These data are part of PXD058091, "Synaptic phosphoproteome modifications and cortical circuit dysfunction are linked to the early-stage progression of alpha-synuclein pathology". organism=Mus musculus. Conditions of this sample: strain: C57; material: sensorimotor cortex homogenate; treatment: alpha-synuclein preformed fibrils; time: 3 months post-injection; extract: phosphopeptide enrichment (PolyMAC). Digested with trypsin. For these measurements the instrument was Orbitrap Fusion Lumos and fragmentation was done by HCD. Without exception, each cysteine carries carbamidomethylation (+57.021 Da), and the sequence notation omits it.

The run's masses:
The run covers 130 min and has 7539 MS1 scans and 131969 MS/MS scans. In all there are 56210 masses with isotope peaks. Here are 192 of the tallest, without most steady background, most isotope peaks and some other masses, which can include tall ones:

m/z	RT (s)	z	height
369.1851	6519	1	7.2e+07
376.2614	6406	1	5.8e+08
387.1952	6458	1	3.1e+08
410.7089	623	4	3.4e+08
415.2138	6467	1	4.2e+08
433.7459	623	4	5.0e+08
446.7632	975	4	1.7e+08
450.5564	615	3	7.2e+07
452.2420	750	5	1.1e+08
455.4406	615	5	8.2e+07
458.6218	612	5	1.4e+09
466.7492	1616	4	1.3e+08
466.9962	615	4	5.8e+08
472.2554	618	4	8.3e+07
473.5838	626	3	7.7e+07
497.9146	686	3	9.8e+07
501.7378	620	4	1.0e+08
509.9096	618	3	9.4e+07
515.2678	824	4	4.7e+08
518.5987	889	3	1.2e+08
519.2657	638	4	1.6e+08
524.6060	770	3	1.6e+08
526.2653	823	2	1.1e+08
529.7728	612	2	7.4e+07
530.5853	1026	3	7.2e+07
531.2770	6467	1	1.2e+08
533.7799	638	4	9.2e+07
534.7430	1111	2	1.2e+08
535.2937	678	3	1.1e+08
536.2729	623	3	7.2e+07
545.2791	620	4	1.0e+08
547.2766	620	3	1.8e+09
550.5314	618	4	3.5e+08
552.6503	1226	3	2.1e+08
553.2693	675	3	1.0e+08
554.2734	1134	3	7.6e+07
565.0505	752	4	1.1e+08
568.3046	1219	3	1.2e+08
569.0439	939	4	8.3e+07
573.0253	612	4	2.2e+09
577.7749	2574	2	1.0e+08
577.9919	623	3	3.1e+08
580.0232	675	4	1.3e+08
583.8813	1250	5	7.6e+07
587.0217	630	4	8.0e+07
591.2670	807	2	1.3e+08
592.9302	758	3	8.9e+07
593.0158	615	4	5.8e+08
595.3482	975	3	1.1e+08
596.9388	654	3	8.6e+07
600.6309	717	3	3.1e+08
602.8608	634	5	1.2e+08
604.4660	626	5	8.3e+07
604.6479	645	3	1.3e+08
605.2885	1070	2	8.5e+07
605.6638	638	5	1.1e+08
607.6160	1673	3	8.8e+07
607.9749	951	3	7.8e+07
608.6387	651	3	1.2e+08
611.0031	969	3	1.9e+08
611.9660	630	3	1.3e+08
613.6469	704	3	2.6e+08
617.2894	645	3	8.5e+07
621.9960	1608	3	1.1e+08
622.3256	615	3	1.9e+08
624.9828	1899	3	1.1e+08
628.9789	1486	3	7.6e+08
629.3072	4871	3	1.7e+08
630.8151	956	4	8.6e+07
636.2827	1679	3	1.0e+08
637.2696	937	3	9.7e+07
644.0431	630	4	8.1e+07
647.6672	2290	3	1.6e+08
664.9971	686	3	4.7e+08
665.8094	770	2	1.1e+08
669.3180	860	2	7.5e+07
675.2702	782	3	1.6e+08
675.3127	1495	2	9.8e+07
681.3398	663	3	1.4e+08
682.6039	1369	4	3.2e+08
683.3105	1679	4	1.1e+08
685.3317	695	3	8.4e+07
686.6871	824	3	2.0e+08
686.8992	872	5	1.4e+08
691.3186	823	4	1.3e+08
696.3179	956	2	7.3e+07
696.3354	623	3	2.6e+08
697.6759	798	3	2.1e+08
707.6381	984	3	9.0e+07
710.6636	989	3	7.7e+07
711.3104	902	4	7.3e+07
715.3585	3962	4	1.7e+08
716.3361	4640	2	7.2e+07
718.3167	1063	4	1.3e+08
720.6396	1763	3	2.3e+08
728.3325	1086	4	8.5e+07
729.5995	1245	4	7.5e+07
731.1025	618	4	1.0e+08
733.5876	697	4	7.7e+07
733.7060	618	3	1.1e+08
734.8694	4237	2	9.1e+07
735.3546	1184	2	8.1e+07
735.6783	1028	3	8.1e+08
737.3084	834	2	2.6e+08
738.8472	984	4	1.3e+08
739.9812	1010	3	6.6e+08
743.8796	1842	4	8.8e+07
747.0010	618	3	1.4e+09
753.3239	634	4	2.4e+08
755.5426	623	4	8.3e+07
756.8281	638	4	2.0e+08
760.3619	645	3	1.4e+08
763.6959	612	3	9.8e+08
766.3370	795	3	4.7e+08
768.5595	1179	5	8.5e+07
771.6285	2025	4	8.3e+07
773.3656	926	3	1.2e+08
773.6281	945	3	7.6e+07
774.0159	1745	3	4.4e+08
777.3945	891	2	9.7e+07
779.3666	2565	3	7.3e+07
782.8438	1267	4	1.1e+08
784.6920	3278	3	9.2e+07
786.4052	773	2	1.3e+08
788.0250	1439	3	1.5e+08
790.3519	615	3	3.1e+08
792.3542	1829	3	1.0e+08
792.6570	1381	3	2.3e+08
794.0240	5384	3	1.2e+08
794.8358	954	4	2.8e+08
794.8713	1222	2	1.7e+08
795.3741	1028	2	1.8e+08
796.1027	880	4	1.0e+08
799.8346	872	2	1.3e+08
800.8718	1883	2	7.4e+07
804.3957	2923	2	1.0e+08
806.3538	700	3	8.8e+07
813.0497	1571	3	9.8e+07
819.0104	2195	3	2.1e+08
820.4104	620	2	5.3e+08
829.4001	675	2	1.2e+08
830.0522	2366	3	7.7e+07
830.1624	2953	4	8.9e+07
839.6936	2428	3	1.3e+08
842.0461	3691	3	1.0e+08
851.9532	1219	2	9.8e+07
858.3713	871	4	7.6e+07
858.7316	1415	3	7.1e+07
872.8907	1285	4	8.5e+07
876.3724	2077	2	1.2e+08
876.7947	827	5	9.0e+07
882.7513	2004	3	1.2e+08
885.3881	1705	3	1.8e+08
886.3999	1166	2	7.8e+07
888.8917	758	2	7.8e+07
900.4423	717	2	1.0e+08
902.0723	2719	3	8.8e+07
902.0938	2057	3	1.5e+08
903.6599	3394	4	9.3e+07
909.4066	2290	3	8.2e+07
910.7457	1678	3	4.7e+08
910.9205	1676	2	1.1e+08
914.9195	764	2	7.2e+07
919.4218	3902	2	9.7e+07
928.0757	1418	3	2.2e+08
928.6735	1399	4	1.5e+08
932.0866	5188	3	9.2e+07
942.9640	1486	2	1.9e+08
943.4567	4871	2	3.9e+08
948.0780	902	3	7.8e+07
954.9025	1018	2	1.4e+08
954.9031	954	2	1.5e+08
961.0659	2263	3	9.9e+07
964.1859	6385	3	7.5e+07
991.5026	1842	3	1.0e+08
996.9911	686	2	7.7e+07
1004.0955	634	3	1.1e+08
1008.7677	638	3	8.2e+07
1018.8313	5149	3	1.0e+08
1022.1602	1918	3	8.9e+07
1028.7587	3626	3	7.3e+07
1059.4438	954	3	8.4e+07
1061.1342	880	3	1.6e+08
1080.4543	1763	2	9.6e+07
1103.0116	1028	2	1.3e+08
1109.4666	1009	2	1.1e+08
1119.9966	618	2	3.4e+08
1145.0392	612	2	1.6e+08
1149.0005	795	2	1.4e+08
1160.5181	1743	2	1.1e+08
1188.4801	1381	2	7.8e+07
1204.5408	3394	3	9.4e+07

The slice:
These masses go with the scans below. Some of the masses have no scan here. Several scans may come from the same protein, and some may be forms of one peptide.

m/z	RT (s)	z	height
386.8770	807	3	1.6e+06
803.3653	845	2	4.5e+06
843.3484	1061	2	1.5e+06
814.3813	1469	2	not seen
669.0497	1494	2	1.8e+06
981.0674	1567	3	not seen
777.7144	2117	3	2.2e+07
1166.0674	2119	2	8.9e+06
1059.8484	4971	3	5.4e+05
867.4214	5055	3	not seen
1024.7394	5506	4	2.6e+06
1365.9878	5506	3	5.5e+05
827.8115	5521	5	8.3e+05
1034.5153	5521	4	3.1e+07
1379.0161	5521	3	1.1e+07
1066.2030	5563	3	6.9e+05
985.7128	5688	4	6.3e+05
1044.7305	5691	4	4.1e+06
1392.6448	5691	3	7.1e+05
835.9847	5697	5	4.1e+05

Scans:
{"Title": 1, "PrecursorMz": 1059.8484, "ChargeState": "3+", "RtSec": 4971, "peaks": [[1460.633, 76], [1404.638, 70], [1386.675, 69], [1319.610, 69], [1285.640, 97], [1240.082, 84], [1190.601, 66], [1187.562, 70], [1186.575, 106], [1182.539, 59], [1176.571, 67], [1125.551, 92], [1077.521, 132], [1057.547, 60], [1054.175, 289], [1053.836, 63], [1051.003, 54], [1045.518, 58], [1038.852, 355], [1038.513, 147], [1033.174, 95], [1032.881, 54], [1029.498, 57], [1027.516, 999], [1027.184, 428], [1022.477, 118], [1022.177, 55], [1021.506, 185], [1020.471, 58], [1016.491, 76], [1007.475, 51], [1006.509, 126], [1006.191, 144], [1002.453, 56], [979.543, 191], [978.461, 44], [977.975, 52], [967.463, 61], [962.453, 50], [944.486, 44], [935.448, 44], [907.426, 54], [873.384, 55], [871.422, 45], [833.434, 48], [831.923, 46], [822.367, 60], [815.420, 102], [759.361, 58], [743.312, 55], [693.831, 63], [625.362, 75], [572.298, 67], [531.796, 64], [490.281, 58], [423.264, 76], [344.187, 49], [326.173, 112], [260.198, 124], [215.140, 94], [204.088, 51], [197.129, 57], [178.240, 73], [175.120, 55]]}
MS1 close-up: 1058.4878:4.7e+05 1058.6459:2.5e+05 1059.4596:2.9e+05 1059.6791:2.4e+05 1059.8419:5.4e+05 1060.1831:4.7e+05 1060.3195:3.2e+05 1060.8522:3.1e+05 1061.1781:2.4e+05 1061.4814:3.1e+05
Fragment assignments:
y2+ 260.198
y3+ 423.264
y5+ 625.362
y8+ 979.543
y8++ 490.281
b2+ 215.140
b3+ 344.187
b5+ 572.298
b7+ 815.420
b9+ 1057.547
b10+ 1186.575
b11+ 1285.640
b12+ 1386.675
y9-H3PO4++ 531.796
y11-NH3++ 693.831
y20-H3PO4++ 1190.601
b2-H2O+ 197.129
b3-H2O+ 326.173
b18-H3PO4++ 1051.003
parent-H3PO4+++ 1027.184
parent-CH4SO+++ 1038.513
parent-H2O+++ 1053.836
parent-NH3+++ 1054.175
parent-H3PO4+++ isotope 1027.516
parent-CH4SO+++ isotope 1038.852
Possible sequences: {"ITELDKDLEEVTM[+15.9949]QLQDT[+79.9663]PEKTTYIK": "very high"}
Source protein: Gamma-aminobutyric acid type B receptor subunit 2 (Gabbr2, Q80T41)

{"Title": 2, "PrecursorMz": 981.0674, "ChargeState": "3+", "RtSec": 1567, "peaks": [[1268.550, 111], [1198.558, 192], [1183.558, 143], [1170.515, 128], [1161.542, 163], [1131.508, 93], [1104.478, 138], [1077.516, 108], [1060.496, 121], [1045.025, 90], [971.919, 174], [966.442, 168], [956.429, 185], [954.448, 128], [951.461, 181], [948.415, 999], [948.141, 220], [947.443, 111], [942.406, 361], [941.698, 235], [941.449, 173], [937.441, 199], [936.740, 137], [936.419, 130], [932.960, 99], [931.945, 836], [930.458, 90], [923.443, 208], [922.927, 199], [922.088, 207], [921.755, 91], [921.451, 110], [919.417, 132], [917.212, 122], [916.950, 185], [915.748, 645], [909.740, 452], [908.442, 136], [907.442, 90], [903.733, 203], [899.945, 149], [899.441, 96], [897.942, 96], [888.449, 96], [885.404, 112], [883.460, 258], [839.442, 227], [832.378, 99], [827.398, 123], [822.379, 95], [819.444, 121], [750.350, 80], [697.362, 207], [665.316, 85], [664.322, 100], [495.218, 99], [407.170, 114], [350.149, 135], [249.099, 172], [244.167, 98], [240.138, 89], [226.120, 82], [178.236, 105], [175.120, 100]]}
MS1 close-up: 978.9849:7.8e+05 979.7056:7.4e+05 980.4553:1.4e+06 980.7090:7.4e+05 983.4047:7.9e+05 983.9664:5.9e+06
Fragment assignments:
y1+ 175.120
y7+ 697.362
y9+ 839.442
b2+ 249.099
b3+ 350.149
b4+ 407.170
b10+ 1104.478
y10-NH3+ 937.441
parent-H3PO4+++ 948.415
int. AAP 240.138
Possible sequences: {"[-17.0265]-QHTGPEEADRPPSMS[+79.9663]S[+79.9663]HDAAPSGPPSR": "low", "[-17.0265]-QHTGPEEADRPPS[+79.9663]MS[+79.9663]SHDAAPSGPPSR": "very low", "[-17.0265]-QHTGPEEADRPPS[+79.9663]MSS[+79.9663]HDAAPSGPPSR": "very low"}
The site of the modification is ambiguous.
Source protein: Regulator of G-protein signaling 19 (Rgs19, Q9CX84)

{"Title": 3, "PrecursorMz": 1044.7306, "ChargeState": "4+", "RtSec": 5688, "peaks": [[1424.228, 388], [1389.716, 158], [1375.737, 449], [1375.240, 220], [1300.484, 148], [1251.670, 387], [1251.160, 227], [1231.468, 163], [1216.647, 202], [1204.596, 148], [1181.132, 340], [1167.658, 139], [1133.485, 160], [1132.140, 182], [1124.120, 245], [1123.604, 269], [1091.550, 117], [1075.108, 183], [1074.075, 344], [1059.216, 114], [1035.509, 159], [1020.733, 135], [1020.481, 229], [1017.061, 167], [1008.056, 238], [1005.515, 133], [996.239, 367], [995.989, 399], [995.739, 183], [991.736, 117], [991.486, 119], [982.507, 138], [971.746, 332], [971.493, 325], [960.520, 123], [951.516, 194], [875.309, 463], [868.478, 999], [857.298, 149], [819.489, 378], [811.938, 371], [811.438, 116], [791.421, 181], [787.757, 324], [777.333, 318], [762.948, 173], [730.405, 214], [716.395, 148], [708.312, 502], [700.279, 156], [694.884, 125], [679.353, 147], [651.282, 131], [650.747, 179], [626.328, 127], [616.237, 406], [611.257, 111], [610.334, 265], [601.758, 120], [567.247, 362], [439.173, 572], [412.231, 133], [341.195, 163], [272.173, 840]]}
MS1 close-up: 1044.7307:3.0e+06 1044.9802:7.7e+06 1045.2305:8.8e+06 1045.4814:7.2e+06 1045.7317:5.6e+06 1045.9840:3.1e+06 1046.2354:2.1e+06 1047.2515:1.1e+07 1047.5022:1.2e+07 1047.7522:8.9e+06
Fragment assignments:
y2+ 272.173
y3+ 439.173
y5+ 611.257
y6+ 708.312
y7+ 875.309
y10+ 1231.468
y10++ 616.237
b6+ 791.421
b11++ 694.884
b12++ 730.405
b13++ 811.938
b14++ 868.478
b16++ 960.520
b17++ 1017.061
b19++ 1074.075
b19+++ 716.395
b21++ 1181.132
b21+++ 787.757
b22++ 1216.647
b22+++ 811.438
b25++ 1389.716
y3-H3PO4+ 341.195
y4-H3PO4+ 412.231
y6-H3PO4+ 610.334
y7-H3PO4+ 777.333
y7-H2O+ 857.298
y10-H3PO4+ 1133.485
y10-H3PO4++ 567.247
y11-H3PO4+ 1300.484
y11-H3PO4++ 650.747
y12-H3PO4++ 700.279
b13-H3PO4++ 762.948
b14-H3PO4++ 819.489
b16-H2O++ 951.516
b17-H2O++ 1008.056
b21-H3PO4++ 1132.140
b22-H3PO4++ 1167.658
b23-H2O++ 1251.160
b26-H3PO4++ 1424.228
b23-H2O++ isotope 1251.670
Possible sequences: {"RLS[+79.9663]LQLPILHHAYLPSIGGVDASCVS[+79.9663]PCVS[+79.9663]PTAS[+79.9663]PR": "low"}
Source protein: Gamma-aminobutyric acid type B receptor subunit 2 (Gabbr2, Q80T41), if the peptide is right

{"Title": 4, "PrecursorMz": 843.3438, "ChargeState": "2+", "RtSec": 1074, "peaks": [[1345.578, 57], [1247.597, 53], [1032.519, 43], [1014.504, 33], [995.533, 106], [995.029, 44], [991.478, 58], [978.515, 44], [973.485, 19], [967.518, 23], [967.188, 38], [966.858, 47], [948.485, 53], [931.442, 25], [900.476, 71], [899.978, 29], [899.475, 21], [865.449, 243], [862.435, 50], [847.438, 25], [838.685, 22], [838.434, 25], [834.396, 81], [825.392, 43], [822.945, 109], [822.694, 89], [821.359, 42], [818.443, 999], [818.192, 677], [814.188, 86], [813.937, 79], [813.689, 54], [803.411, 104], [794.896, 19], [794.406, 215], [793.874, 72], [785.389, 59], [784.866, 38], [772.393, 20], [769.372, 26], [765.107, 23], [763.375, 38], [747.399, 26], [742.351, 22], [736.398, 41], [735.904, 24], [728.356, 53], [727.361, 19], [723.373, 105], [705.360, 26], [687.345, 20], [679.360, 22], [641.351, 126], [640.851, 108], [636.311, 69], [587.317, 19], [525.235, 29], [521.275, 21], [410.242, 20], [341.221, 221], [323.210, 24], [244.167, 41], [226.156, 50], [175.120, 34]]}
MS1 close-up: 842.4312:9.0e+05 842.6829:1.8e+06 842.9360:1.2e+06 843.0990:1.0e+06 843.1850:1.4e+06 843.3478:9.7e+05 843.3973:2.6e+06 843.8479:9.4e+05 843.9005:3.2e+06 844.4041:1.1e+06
Fragment assignments:
y1+ 175.120
y5+ 521.275
y7+ 763.375
y8+ 862.435
y9-H3PO4+ 931.442
y10-H3PO4+ 1032.519
Possible sequences: {"TSTS[+79.9663]VTS[+79.9663]VNQASTSR": "very low", "TS[+79.9663]TSVTS[+79.9663]VNQASTSR": "very low", "T[+79.9663]STSVTS[+79.9663]VNQASTSR": "very low", "TSTS[+79.9663]VT[+79.9663]SVNQASTSR": "very low"}
The site of the modification is ambiguous.
Source protein: Gamma-aminobutyric acid type B receptor subunit 2 (Gabbr2, Q80T41), if the peptide is right

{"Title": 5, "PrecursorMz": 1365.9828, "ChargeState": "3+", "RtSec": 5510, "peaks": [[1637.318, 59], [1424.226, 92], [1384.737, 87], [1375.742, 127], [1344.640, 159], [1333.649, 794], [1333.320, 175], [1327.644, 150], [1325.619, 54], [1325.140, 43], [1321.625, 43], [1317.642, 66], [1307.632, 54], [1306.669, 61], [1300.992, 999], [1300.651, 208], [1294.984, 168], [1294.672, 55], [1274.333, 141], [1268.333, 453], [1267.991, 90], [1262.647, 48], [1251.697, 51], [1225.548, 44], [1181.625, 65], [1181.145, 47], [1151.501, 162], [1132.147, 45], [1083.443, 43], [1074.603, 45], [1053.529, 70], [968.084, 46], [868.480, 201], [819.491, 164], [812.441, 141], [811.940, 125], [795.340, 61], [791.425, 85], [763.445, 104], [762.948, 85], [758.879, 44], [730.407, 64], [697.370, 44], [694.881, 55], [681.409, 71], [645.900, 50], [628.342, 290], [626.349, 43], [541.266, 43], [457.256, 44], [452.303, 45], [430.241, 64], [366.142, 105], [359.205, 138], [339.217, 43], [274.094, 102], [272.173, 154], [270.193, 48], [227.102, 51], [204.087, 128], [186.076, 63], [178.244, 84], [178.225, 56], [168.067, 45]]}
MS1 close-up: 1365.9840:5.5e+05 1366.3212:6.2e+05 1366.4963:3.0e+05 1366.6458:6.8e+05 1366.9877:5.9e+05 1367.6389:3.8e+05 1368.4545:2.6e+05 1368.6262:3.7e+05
Fragment assignments:
y2+ 272.173
y3+ 359.205
y4+ 430.241
y6+ 628.342
y7+ 795.340
y10+ 1151.501
b2+ 270.193
b6+ 791.425
b10+ 1251.697
b10++ 626.349
b11++ 694.881
b12++ 730.407
b13++ 811.940
b14++ 868.480
b21++ 1181.145
y7-H3PO4+ 697.370
y10-H3PO4+ 1053.529
b3-H3PO4+ 339.217
b4-H3PO4+ 452.303
b11-H3PO4++ 645.900
b12-H3PO4++ 681.409
b13-H3PO4++ 762.948
b14-H3PO4++ 819.491
b17-H3PO4++ 968.084
b21-H3PO4++ 1132.147
b26-H3PO4++ 1424.226
parent-H3PO4+++ 1333.320
b13-H3PO4++ isotope 763.445
b13++ isotope 812.441
parent-H3PO4+++ isotope 1333.649
Possible sequences: {"RLS[+79.9663]LQLPILHHAYLPSIGGVDASCVS[+79.9663]PCVS[+79.9663]PTASPR": "moderate", "RLS[+79.9663]LQLPILHHAYLPSIGGVDAS[+79.9663]CVSPCVS[+79.9663]PTASPR": "very low"}
The site of the modification is ambiguous.
Source protein: Gamma-aminobutyric acid type B receptor subunit 2 (Gabbr2, Q80T41)

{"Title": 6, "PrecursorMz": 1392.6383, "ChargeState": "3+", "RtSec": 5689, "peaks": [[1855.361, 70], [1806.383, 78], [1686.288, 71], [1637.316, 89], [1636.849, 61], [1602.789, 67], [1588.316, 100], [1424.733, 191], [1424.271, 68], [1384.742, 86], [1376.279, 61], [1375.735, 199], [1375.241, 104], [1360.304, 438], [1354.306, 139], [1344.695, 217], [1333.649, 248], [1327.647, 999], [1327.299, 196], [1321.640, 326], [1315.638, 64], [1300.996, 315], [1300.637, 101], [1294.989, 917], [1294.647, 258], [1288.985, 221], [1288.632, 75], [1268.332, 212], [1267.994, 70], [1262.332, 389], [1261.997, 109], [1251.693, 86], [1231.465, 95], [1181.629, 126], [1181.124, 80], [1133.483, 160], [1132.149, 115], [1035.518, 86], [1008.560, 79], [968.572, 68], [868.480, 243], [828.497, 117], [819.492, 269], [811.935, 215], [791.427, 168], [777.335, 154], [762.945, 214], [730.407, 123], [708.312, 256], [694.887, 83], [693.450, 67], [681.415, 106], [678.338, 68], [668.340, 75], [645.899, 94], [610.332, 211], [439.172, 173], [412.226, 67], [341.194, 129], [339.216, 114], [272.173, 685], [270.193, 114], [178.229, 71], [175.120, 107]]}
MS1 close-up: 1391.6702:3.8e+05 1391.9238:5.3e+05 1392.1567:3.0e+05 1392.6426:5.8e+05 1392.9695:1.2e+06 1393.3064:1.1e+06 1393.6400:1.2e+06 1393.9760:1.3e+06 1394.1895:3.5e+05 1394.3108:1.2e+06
Fragment assignments:
y1+ 175.120
y2+ 272.173
y3+ 439.172
y6+ 708.312
y10+ 1231.465
b2+ 270.193
b5+ 678.338
b6+ 791.427
b10+ 1251.693
b11++ 694.887
b12++ 730.407
b13++ 811.935
b14++ 868.480
b21++ 1181.124
y3-H3PO4+ 341.194
y6-H3PO4+ 610.332
y7-H3PO4+ 777.335
y10-H3PO4+ 1133.483
b3-H3PO4+ 339.216
b6-H3PO4+ 693.450
b11-H3PO4++ 645.899
b12-H3PO4++ 681.415
b13-H3PO4++ 762.945
b14-H3PO4++ 819.492
b17-NH3++ 1008.560
b21-H3PO4++ 1132.149
b21++ isotope 1181.629
Possible sequences: {"RLS[+79.9663]LQLPILHHAYLPSIGGVDASCVS[+79.9663]PCVS[+79.9663]PTAS[+79.9663]PR": "moderate", "RLS[+79.9663]LQLPILHHAYLPSIGGVDAS[+79.9663]CVSPCVS[+79.9663]PTAS[+79.9663]PR": "very low"}
The site of the modification is ambiguous.
Source protein: Gamma-aminobutyric acid type B receptor subunit 2 (Gabbr2, Q80T41)

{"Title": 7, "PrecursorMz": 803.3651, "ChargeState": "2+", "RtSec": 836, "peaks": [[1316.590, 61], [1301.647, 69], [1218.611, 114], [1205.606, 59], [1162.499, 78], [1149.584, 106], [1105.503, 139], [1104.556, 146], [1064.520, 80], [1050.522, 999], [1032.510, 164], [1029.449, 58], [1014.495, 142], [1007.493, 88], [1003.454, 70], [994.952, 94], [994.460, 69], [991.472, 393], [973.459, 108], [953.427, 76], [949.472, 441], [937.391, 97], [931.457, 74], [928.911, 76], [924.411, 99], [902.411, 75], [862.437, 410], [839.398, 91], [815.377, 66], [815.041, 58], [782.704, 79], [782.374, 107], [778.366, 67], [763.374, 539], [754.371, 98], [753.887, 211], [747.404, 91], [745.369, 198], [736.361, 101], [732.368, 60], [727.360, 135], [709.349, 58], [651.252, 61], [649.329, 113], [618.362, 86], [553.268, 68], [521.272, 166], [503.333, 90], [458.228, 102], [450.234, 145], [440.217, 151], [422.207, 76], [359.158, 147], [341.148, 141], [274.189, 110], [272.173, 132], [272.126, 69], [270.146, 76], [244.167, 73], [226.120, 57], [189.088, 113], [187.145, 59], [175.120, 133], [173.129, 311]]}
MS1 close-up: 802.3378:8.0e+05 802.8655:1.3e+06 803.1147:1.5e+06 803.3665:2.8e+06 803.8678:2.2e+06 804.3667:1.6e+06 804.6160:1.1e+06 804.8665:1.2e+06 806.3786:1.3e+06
Fragment assignments:
y1+ 175.120
y4+ 450.234
y5+ 521.272
y6+ 649.329
y7+ 763.374
y8+ 862.437
y9+ 949.472
y10+ 1050.522
y11+ 1149.584
y12+ 1316.590
b2+ 189.088
y9-H2O+ 931.457
y10-H2O+ 1032.510
y12-H3PO4+ 1218.611
b3-H2O+ 272.126
b4-H3PO4+ 359.158
b5-H3PO4+ 458.228
b8-H3PO4+ 745.369
parent-H3PO4++ 754.371
Possible sequences: {"TSTS[+79.9663]VTSVNQASTSR": "high"}
Source protein: Gamma-aminobutyric acid type B receptor subunit 2 (Gabbr2, Q80T41)

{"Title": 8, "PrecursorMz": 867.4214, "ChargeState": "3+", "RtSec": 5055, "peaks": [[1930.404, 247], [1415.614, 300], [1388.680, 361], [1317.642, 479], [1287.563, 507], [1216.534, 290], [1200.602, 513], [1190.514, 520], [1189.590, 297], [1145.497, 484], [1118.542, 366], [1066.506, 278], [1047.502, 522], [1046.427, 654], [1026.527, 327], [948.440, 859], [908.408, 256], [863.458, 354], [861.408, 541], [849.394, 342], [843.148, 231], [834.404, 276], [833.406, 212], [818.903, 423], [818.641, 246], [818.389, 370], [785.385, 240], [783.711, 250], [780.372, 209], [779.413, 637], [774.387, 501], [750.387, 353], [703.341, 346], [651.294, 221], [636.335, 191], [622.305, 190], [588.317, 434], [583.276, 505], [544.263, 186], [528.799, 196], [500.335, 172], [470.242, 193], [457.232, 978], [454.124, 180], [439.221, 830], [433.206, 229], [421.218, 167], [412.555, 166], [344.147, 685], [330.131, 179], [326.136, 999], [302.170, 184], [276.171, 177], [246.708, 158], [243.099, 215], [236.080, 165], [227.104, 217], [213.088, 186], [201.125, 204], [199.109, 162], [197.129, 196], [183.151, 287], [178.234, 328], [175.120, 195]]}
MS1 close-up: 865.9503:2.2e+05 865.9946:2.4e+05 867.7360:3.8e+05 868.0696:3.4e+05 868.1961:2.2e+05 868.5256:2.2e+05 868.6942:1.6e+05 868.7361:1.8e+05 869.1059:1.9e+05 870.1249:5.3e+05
Fragment assignments:
y1+ 175.120
y5+ 636.335
y6+ 750.387
y7+ 863.458
y8+ 1026.527
y10+ 1200.602
b7+ 849.394
b10+ 1190.514
b11+ 1287.563
y14-H2O++ 818.903
b11-H3PO4+ 1189.590
b19-H2O++ 1066.506
parent-H2O+++ 861.408
Possible sequences: {"VRLTS[+79.9663]PDPEDPLSSYINANYIR": "moderate", "VRLT[+79.9663]SPDPEDPLSSYINANYIR": "very low"}
The site of the modification is ambiguous.
Source protein: Tyrosine-protein phosphatase non-receptor type 5 (Ptpn5, P54830)

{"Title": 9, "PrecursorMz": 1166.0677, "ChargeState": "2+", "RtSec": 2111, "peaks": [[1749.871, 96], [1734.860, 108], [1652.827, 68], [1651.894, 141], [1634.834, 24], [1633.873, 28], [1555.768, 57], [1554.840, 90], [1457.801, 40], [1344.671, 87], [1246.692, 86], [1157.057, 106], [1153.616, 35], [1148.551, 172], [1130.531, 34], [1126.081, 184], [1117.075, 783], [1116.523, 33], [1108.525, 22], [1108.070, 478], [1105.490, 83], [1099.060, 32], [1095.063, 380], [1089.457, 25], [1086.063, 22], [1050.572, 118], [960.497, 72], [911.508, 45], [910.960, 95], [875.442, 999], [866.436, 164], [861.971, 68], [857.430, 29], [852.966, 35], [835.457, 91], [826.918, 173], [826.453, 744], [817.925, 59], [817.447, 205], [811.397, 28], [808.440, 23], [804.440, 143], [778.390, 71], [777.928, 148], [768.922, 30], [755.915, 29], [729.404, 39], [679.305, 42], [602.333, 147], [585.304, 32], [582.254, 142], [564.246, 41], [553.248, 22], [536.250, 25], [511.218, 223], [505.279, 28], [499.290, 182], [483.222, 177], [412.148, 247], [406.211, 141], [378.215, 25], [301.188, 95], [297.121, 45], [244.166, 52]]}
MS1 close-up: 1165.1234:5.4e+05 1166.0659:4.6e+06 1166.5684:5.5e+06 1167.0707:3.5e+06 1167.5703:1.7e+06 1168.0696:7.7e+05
Fragment assignments:
y2+ 244.166
y3+ 301.188
y5+ 499.290
y10+ 1148.551
y12+ 1344.671
y14+ 1555.768
y14++ 778.390
y15+ 1652.827
y15++ 826.918
y16+ 1749.871
y16++ 875.442
y17++ 910.960
y18++ 960.497
b3+ 297.121
b4+ 412.148
b5+ 511.218
b6+ 582.254
b7+ 679.305
y10-H3PO4+ 1050.572
y10-H2O+ 1130.531
y12-H3PO4+ 1246.692
y14-H3PO4+ 1457.801
y14-H3PO4++ 729.404
y15-H3PO4+ 1554.840
y15-H3PO4++ 777.928
y16-H3PO4+ 1651.894
y16-H3PO4++ 826.453
y16-H2O++ 866.436
y17-H3PO4++ 861.971
y18-H3PO4++ 911.508
b6-H2O+ 564.246
b17-H3PO4+ 1734.860
a5+ 483.222
parent-H3PO4++ 1117.075
parent-H2O++ 1157.057
int. PPPN 406.211
int. PPNPV 505.279
int. PPPNPV 602.333
Possible sequences: {"[-17.0265]-QGQDVAPPPNPVPQRTS[+79.9663]PTGPK": "high", "[-17.0265]-QGQDVAPPPNPVPQRT[+79.9663]SPTGPK": "very low"}
The site of the modification is ambiguous.
Source protein: Microtubule-associated protein RP/EB family member 3 (Mapre3, D3Z6G3)

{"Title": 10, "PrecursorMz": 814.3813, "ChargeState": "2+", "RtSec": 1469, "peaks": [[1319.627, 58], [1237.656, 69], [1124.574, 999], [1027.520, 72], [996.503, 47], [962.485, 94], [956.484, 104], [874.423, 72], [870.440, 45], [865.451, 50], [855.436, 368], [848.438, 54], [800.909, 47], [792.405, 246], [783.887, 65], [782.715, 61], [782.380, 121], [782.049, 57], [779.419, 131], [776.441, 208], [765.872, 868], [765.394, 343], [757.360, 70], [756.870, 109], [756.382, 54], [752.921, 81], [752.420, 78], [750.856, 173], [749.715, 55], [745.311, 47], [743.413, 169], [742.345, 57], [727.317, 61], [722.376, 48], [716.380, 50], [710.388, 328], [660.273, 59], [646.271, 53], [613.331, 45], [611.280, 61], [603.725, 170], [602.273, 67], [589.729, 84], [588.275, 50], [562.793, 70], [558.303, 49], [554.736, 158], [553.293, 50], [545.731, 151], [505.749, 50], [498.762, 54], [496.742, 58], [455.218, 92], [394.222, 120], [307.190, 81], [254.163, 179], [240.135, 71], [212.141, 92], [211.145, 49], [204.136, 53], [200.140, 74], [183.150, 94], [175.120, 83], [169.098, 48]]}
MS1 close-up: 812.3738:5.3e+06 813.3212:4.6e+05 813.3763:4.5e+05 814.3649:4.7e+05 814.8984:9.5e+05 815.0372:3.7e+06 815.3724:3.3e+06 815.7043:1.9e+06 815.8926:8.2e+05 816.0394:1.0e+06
Fragment assignments:
y1+ 175.120
y6+ 779.419
b2+ 211.145
b4+ 455.218
y7-H3PO4+ 848.438
y8-H3PO4+ 962.485
a2+ 183.150
parent-H3PO4++ 765.394
Possible sequences: {"PIEDINS[+79.9663]PEHIQR": "high"}
Source protein: Gamma-aminobutyric acid type B receptor subunit 2 (Gabbr2, Q80T41)

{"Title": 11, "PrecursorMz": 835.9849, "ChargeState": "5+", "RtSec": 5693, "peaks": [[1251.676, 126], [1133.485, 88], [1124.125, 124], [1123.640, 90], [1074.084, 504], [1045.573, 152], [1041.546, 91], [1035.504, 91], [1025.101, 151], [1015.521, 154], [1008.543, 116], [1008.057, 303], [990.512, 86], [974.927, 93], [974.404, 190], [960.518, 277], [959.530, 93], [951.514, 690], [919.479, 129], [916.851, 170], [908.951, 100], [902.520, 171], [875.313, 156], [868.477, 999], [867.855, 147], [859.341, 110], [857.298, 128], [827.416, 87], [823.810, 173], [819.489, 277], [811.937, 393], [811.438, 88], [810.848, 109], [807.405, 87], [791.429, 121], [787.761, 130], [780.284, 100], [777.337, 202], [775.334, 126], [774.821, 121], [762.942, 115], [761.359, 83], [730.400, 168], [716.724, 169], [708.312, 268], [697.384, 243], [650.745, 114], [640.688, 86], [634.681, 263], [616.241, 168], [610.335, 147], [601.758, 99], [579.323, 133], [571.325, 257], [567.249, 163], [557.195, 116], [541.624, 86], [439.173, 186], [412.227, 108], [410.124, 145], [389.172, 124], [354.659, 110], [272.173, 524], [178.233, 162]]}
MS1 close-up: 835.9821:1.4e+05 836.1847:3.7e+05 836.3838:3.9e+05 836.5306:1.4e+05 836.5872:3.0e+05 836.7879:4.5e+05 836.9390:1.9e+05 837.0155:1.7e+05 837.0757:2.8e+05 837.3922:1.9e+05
Fragment assignments:
y2+ 272.173
y3+ 439.173
y6+ 708.312
y6++ 354.659
y7+ 875.313
y10++ 616.241
b6+ 791.429
b12++ 730.400
b13++ 811.937
b13+++ 541.624
b14++ 868.477
b14+++ 579.323
b16++ 960.518
b16+++ 640.688
b18++ 1045.573
b18+++ 697.384
b19++ 1074.084
b20++ 1123.640
b21+++ 787.761
b22+++ 811.438
y4-H3PO4+ 412.227
y6-H3PO4+ 610.335
y7-H3PO4+ 777.337
y7-H2O+ 857.298
y7-H3PO4++ 389.172
y10-H3PO4+ 1133.485
y10-H3PO4++ 567.249
y11-H3PO4++ 650.745
y13-H3PO4++ 780.284
y14-H3PO4++ 823.810
y15-H3PO4++ 859.341
y16-H3PO4++ 916.851
b13-H3PO4++ 762.942
b14-H3PO4++ 819.489
b16-H2O++ 951.514
b17-H2O++ 1008.057
b17-NH3++ 1008.543
b19-H3PO4++ 1025.101
b23-NH3++ 1251.676
Possible sequences: {"RLS[+79.9663]LQLPILHHAYLPSIGGVDASCVS[+79.9663]PCVS[+79.9663]PTAS[+79.9663]PR": "high"}
Source protein: Gamma-aminobutyric acid type B receptor subunit 2 (Gabbr2, Q80T41)

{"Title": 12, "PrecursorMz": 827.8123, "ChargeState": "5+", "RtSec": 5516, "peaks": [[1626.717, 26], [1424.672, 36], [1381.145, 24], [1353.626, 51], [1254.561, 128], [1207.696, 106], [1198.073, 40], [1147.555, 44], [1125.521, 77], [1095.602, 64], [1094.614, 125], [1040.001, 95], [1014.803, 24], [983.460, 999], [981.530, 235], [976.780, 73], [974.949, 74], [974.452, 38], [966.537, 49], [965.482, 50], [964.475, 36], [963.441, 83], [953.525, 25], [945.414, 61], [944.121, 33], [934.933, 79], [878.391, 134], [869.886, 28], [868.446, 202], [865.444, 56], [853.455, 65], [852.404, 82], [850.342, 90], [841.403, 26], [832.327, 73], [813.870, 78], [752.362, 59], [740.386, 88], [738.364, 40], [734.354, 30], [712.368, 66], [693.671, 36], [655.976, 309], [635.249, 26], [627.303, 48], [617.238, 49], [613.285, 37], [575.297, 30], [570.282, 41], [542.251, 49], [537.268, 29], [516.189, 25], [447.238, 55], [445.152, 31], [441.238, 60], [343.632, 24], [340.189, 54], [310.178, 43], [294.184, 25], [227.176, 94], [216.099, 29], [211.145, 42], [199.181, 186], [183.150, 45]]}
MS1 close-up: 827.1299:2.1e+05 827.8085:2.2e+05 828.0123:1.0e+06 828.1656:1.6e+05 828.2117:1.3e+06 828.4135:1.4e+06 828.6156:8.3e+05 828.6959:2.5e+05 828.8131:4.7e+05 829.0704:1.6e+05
Fragment assignments:
y2+ 310.178
y3+ 447.238
y4+ 575.297
y5+ 738.364
y6+ 852.404
y7+ 965.482
y8+ 1125.521
y9+ 1254.561
y10+ 1353.626
y11+ 1424.672
y13+ 1626.717
y13++ 813.870
y14++ 878.391
y15++ 934.933
y16++ 983.460
y16+++ 655.976
y17++ 1040.001
y17+++ 693.671
y19++ 1147.555
y20++ 1198.073
y25+++ 976.780
b2+ 227.176
b10+ 1094.614
b11+ 1207.696
y16-H2O++ 974.452
y16-NH3++ 974.949
a2+ 199.181
int. IP-CO 183.150
int. IP 211.145
int. SQ 216.099
int. PLE 340.189
int. PTLE 441.238
int. PLESD 542.251
int. PTLEE 570.282
int. PLESDA 613.285
int. PTLEEG 627.303
int. PS[+79.9663]PTAT 635.249
Possible sequences: {"IIPTLEEGLQLPS[+79.9663]PTATSQLPLESDAVECLNYQHYK": "high", "IIPTLEEGLQLPSPT[+79.9663]ATSQLPLESDAVECLNYQHYK": "very low"}
The site of the modification is ambiguous.
Source protein: Heterogeneous nuclear ribonucleoprotein K (Hnrnpk, P61979)

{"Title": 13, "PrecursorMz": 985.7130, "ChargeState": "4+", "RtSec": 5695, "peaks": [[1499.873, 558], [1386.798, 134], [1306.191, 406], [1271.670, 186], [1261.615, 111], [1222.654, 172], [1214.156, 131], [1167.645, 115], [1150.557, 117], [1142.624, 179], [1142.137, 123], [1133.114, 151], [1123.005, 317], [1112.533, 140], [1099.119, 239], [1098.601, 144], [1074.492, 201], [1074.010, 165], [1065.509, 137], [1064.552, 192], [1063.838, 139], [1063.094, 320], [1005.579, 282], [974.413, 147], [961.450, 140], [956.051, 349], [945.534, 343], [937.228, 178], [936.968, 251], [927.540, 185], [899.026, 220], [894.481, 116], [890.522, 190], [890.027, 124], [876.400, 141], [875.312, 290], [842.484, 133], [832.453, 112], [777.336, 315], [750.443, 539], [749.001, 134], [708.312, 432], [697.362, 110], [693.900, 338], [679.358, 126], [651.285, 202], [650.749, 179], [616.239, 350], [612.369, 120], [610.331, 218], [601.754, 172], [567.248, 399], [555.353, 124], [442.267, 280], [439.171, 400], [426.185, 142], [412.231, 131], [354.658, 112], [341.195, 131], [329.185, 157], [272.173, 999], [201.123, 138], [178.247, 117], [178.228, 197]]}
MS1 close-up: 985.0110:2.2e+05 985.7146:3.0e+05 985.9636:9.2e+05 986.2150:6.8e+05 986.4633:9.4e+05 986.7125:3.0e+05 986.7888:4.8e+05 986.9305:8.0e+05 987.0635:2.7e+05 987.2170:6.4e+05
Compared with scan 11, the neutral mass is about 236.07 Da lighter. Recurring here: scan 11's y2+, y3+, y6+, y6++, y7+ and y10++. Shifted by that mass, divided by the ion's charge: that scan's b6+ to 555.353 (b5+ here), b12++ to 612.369 (b11++ here), b13++ to 693.900 (b12++ here), b14++ to 750.443 (b13++ here), b16++ to 842.484 (b15++ here).
Fragment assignments:
y2+ 272.173
y3+ 439.171
y6+ 708.312
y6++ 354.658
y7+ 875.312
y10++ 616.239
b2+ 201.123
b4+ 442.267
b5+ 555.353
b11++ 612.369
b12+ 1386.798
b12++ 693.900
b13+ 1499.873
b13++ 750.443
b15++ 842.484
b16++ 899.026
b17++ 927.540
b18++ 956.051
b19++ 1005.579
b20++ 1063.094
b21++ 1098.601
b22++ 1142.137
b24++ 1271.670
y3-H3PO4+ 341.195
y4-H3PO4+ 412.231
y6-H3PO4+ 610.331
y7-H3PO4+ 777.336
y8-H3PO4+ 876.400
y10-H3PO4++ 567.248
y11-H3PO4++ 650.749
b16-H2O++ 890.027
b16-NH3++ 890.522
b22-H2O++ 1133.114
b25-H3PO4++ 1306.191
int. SLQ 329.185
Possible sequences: {"LSLQLPILHHAYLPSIGGVDASCVS[+79.9663]PCVS[+79.9663]PTAS[+79.9663]PR": "very high"}
Source protein: Gamma-aminobutyric acid type B receptor subunit 2 (Gabbr2, Q80T41)

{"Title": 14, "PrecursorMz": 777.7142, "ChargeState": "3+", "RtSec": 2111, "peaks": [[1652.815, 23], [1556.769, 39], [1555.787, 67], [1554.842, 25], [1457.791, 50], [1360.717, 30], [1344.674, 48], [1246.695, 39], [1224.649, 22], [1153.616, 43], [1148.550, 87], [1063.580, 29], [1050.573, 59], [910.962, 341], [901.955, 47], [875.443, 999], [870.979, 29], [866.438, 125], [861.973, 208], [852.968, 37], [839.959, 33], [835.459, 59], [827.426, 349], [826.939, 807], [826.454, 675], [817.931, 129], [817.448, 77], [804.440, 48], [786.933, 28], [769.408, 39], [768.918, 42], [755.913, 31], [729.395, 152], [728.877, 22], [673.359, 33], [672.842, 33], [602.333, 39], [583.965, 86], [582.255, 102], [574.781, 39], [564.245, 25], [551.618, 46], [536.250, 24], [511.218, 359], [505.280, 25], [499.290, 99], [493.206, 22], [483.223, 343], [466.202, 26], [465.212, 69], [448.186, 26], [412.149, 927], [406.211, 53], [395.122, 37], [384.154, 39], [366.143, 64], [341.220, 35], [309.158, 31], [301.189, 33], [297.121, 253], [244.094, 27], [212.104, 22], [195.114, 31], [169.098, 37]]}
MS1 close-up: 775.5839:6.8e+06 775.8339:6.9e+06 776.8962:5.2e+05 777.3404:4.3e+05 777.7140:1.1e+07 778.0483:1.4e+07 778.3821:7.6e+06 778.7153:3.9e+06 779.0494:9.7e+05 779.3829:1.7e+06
Same neutral mass as scan 9, at another charge and at about the same time. The peaks in common include scan 9's b6+, y3+, y5+, y10+, y12+, y15+, y16++ and y17++.
Fragment assignments:
y3+ 301.189
y5+ 499.290
y10+ 1148.550
y10++ 574.781
y12+ 1344.674
y12++ 672.842
y15+ 1652.815
y16++ 875.443
y17++ 910.962
b3+ 297.121
b4+ 412.149
b5+ 511.218
b6+ 582.255
y10-H3PO4+ 1050.573
y12-H3PO4+ 1246.695
y14-H3PO4+ 1457.791
y14-H3PO4++ 729.395
y15-H3PO4+ 1554.842
y16-H3PO4++ 826.454
y16-H2O++ 866.438
y17-H3PO4++ 861.973
y17-H2O++ 901.955
b4-NH3+ 395.122
b5-H2O+ 493.206
b6-H2O+ 564.245
a4+ 384.154
a5+ 483.223
int. AP 169.098
int. PP 195.114
int. PN 212.104
int. QD 244.094
int. PPN 309.158
int. PPPN 406.211
int. PPNPV 505.280
int. PPPNPV 602.333
Possible sequences: {"[-17.0265]-QGQDVAPPPNPVPQRTS[+79.9663]PTGPK": "high", "[-17.0265]-QGQDVAPPPNPVPQRT[+79.9663]SPTGPK": "very low"}
The site of the modification is ambiguous.
Source protein: Microtubule-associated protein RP/EB family member 3 (Mapre3, D3Z6G3)

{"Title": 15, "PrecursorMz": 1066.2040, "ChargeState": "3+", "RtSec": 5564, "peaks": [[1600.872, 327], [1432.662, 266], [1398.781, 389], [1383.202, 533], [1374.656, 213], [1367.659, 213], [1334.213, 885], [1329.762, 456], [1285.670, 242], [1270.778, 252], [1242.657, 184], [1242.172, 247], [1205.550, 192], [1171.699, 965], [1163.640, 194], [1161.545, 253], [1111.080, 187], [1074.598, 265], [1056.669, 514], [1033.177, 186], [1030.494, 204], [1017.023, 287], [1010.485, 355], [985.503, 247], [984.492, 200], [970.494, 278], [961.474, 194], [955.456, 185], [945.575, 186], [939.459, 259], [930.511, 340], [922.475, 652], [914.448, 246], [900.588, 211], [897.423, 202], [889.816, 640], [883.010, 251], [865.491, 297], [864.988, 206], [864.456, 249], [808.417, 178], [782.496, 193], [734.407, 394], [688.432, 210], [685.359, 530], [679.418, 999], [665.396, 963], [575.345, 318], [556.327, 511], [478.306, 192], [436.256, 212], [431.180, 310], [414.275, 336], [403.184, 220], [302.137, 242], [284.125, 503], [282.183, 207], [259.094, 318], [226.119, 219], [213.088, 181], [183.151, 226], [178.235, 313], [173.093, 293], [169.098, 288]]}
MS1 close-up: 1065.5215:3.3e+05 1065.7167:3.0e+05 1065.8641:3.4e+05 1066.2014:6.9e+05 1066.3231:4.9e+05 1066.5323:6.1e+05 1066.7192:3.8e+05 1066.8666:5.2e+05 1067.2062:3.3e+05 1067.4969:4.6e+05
Fragment assignments:
y5+ 575.345
y6+ 688.432
y8+ 900.588
y10+ 1056.669
y11+ 1171.699
y12+ 1270.778
y15+ 1600.872
y16++ 864.988
y26++ 1383.202
b2+ 173.093
b3+ 302.137
b4+ 431.180
y22-NH3++ 1163.640
y24-H2O++ 1242.172
y24-NH3++ 1242.657
y25-H3PO4++ 1285.670
y26-H3PO4++ 1334.213
b3-H2O+ 284.125
a4+ 403.184
y16++ isotope 865.491
Possible sequences: {"ATEEPS[+79.9663]GTGSDELIKSDQVN[+0.9840]GVLVLSLLDK via the M+1 peak": "high"}
Source protein: Caveolae-associated protein 1 (Cavin1, O54724)

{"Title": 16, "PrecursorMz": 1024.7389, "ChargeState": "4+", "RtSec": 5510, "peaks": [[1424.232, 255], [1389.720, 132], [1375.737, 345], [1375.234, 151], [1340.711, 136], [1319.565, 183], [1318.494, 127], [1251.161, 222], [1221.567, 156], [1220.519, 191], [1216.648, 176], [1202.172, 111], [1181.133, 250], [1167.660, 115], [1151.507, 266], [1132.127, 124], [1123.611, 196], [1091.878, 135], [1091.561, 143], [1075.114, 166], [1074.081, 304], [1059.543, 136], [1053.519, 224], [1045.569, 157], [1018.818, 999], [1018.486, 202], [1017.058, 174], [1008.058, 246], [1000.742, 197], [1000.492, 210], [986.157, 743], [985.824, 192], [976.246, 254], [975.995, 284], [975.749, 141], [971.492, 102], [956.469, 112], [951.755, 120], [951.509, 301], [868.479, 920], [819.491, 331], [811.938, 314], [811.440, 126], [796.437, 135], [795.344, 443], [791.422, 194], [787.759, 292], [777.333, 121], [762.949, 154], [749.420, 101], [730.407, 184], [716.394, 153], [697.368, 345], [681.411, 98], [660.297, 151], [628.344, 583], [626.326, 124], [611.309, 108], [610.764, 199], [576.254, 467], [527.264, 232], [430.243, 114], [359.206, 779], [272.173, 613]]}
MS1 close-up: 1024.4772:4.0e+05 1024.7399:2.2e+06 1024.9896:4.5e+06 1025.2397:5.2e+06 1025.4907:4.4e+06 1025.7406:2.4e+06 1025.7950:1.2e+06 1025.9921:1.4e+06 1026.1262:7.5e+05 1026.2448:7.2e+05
Compared with scan 11, this peptide measures about 79.96 Da lighter. Shared peaks include scan 11's b12++, b13++, b14++, b18++, b19++, b21+++, b22+++ and y2+. Shifted by that mass, divided by the ion's charge: scan 11's y3+ to 359.206, y6+ to 628.344, y7+ to 795.344, y10++ to 576.254.
Fragment assignments:
y2+ 272.173
y3+ 359.206
y4+ 430.243
y6+ 628.344
y7+ 795.344
y10+ 1151.507
y10++ 576.254
y11+ 1318.494
b6+ 791.422
b12++ 730.407
b13++ 811.938
b14++ 868.479
b17++ 1017.058
b18++ 1045.569
b19++ 1074.081
b19+++ 716.394
b20++ 1123.611
b20+++ 749.420
b21++ 1181.133
b21+++ 787.759
b22++ 1216.648
b22+++ 811.440
b25++ 1389.720
y6-NH3+ 611.309
y7-H3PO4+ 697.368
y7-H2O+ 777.333
y8-H3PO4+ 796.437
y9-H3PO4+ 956.469
y10-H3PO4+ 1053.519
y10-H3PO4++ 527.264
y11-H3PO4+ 1220.519
y11-H3PO4++ 610.764
y12-H3PO4++ 660.297
b12-H3PO4++ 681.411
b13-H3PO4++ 762.949
b14-H3PO4++ 819.491
b16-H2O++ 951.509
b17-H2O++ 1008.058
b22-H3PO4++ 1167.660
b23-H2O++ 1251.161
b26-H3PO4++ 1424.232
Possible sequences: {"RLS[+79.9663]LQLPILHHAYLPSIGGVDASCVS[+79.9663]PCVS[+79.9663]PTASPR": "low"}
Source protein: Gamma-aminobutyric acid type B receptor subunit 2 (Gabbr2, Q80T41), if the peptide is right

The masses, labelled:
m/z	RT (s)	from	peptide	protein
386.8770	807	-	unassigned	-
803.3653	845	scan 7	TSTS[+79.9663]VTSVNQASTSR	Gabbr2
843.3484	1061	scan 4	TSTS[+79.9663]VTS[+79.9663]VNQASTSR (only a guess)	Gabbr2, if the peptide is right
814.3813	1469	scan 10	PIEDINS[+79.9663]PEHIQR	Gabbr2
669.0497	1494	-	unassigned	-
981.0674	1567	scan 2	[-17.0265]-QHTGPEEADRPPSMS[+79.9663]S[+79.9663]HDAAPSGPPSR (site uncertain)	Rgs19
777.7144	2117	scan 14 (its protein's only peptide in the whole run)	[-17.0265]-QGQDVAPPPNPVPQRTS[+79.9663]PTGPK (site uncertain)	Mapre3 (rests on one peptide)
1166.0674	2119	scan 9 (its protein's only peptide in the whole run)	[-17.0265]-QGQDVAPPPNPVPQRTS[+79.9663]PTGPK (site uncertain)	Mapre3 (rests on one peptide)
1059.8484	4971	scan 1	ITELDKDLEEVTM[+15.9949]QLQDT[+79.9663]PEKTTYIK	Gabbr2
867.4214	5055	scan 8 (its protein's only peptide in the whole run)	VRLTS[+79.9663]PDPEDPLSSYINANYIR (site uncertain)	Ptpn5 (rests on one peptide)
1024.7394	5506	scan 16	RLS[+79.9663]LQLPILHHAYLPSIGGVDASCVS[+79.9663]PCVS[+79.9663]PTASPR (uncertain)	Gabbr2, if the peptide is right
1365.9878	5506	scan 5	RLS[+79.9663]LQLPILHHAYLPSIGGVDASCVS[+79.9663]PCVS[+79.9663]PTASPR (site uncertain)	Gabbr2
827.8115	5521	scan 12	IIPTLEEGLQLPS[+79.9663]PTATSQLPLESDAVECLNYQHYK (site uncertain)	Hnrnpk
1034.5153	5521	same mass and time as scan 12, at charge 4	IIPTLEEGLQLPS[+79.9663]PTATSQLPLESDAVECLNYQHYK (site uncertain)	Hnrnpk
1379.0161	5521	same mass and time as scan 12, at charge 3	IIPTLEEGLQLPS[+79.9663]PTATSQLPLESDAVECLNYQHYK (site uncertain)	Hnrnpk
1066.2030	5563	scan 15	ATEEPS[+79.9663]GTGSDELIKSDQVN[+0.9840]GVLVLSLLDK via the M+1 peak	Cavin1
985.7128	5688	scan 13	LSLQLPILHHAYLPSIGGVDASCVS[+79.9663]PCVS[+79.9663]PTAS[+79.9663]PR	Gabbr2
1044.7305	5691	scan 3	RLS[+79.9663]LQLPILHHAYLPSIGGVDASCVS[+79.9663]PCVS[+79.9663]PTAS[+79.9663]PR (uncertain)	Gabbr2, if the peptide is right
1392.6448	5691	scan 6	RLS[+79.9663]LQLPILHHAYLPSIGGVDASCVS[+79.9663]PCVS[+79.9663]PTAS[+79.9663]PR (site uncertain)	Gabbr2
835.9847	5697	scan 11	RLS[+79.9663]LQLPILHHAYLPSIGGVDASCVS[+79.9663]PCVS[+79.9663]PTAS[+79.9663]PR	Gabbr2

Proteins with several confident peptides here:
- Scans 1, 5, 6, 7, 10, 11 and 13: 5 peptides of Gamma-aminobutyric acid type B receptor subunit 2 (Gabbr2, Q80T41). These scans cover residues 772-786, 801-826 and 877-925 of its 940 residues. Scans 3, 4 and 16 may belong here too.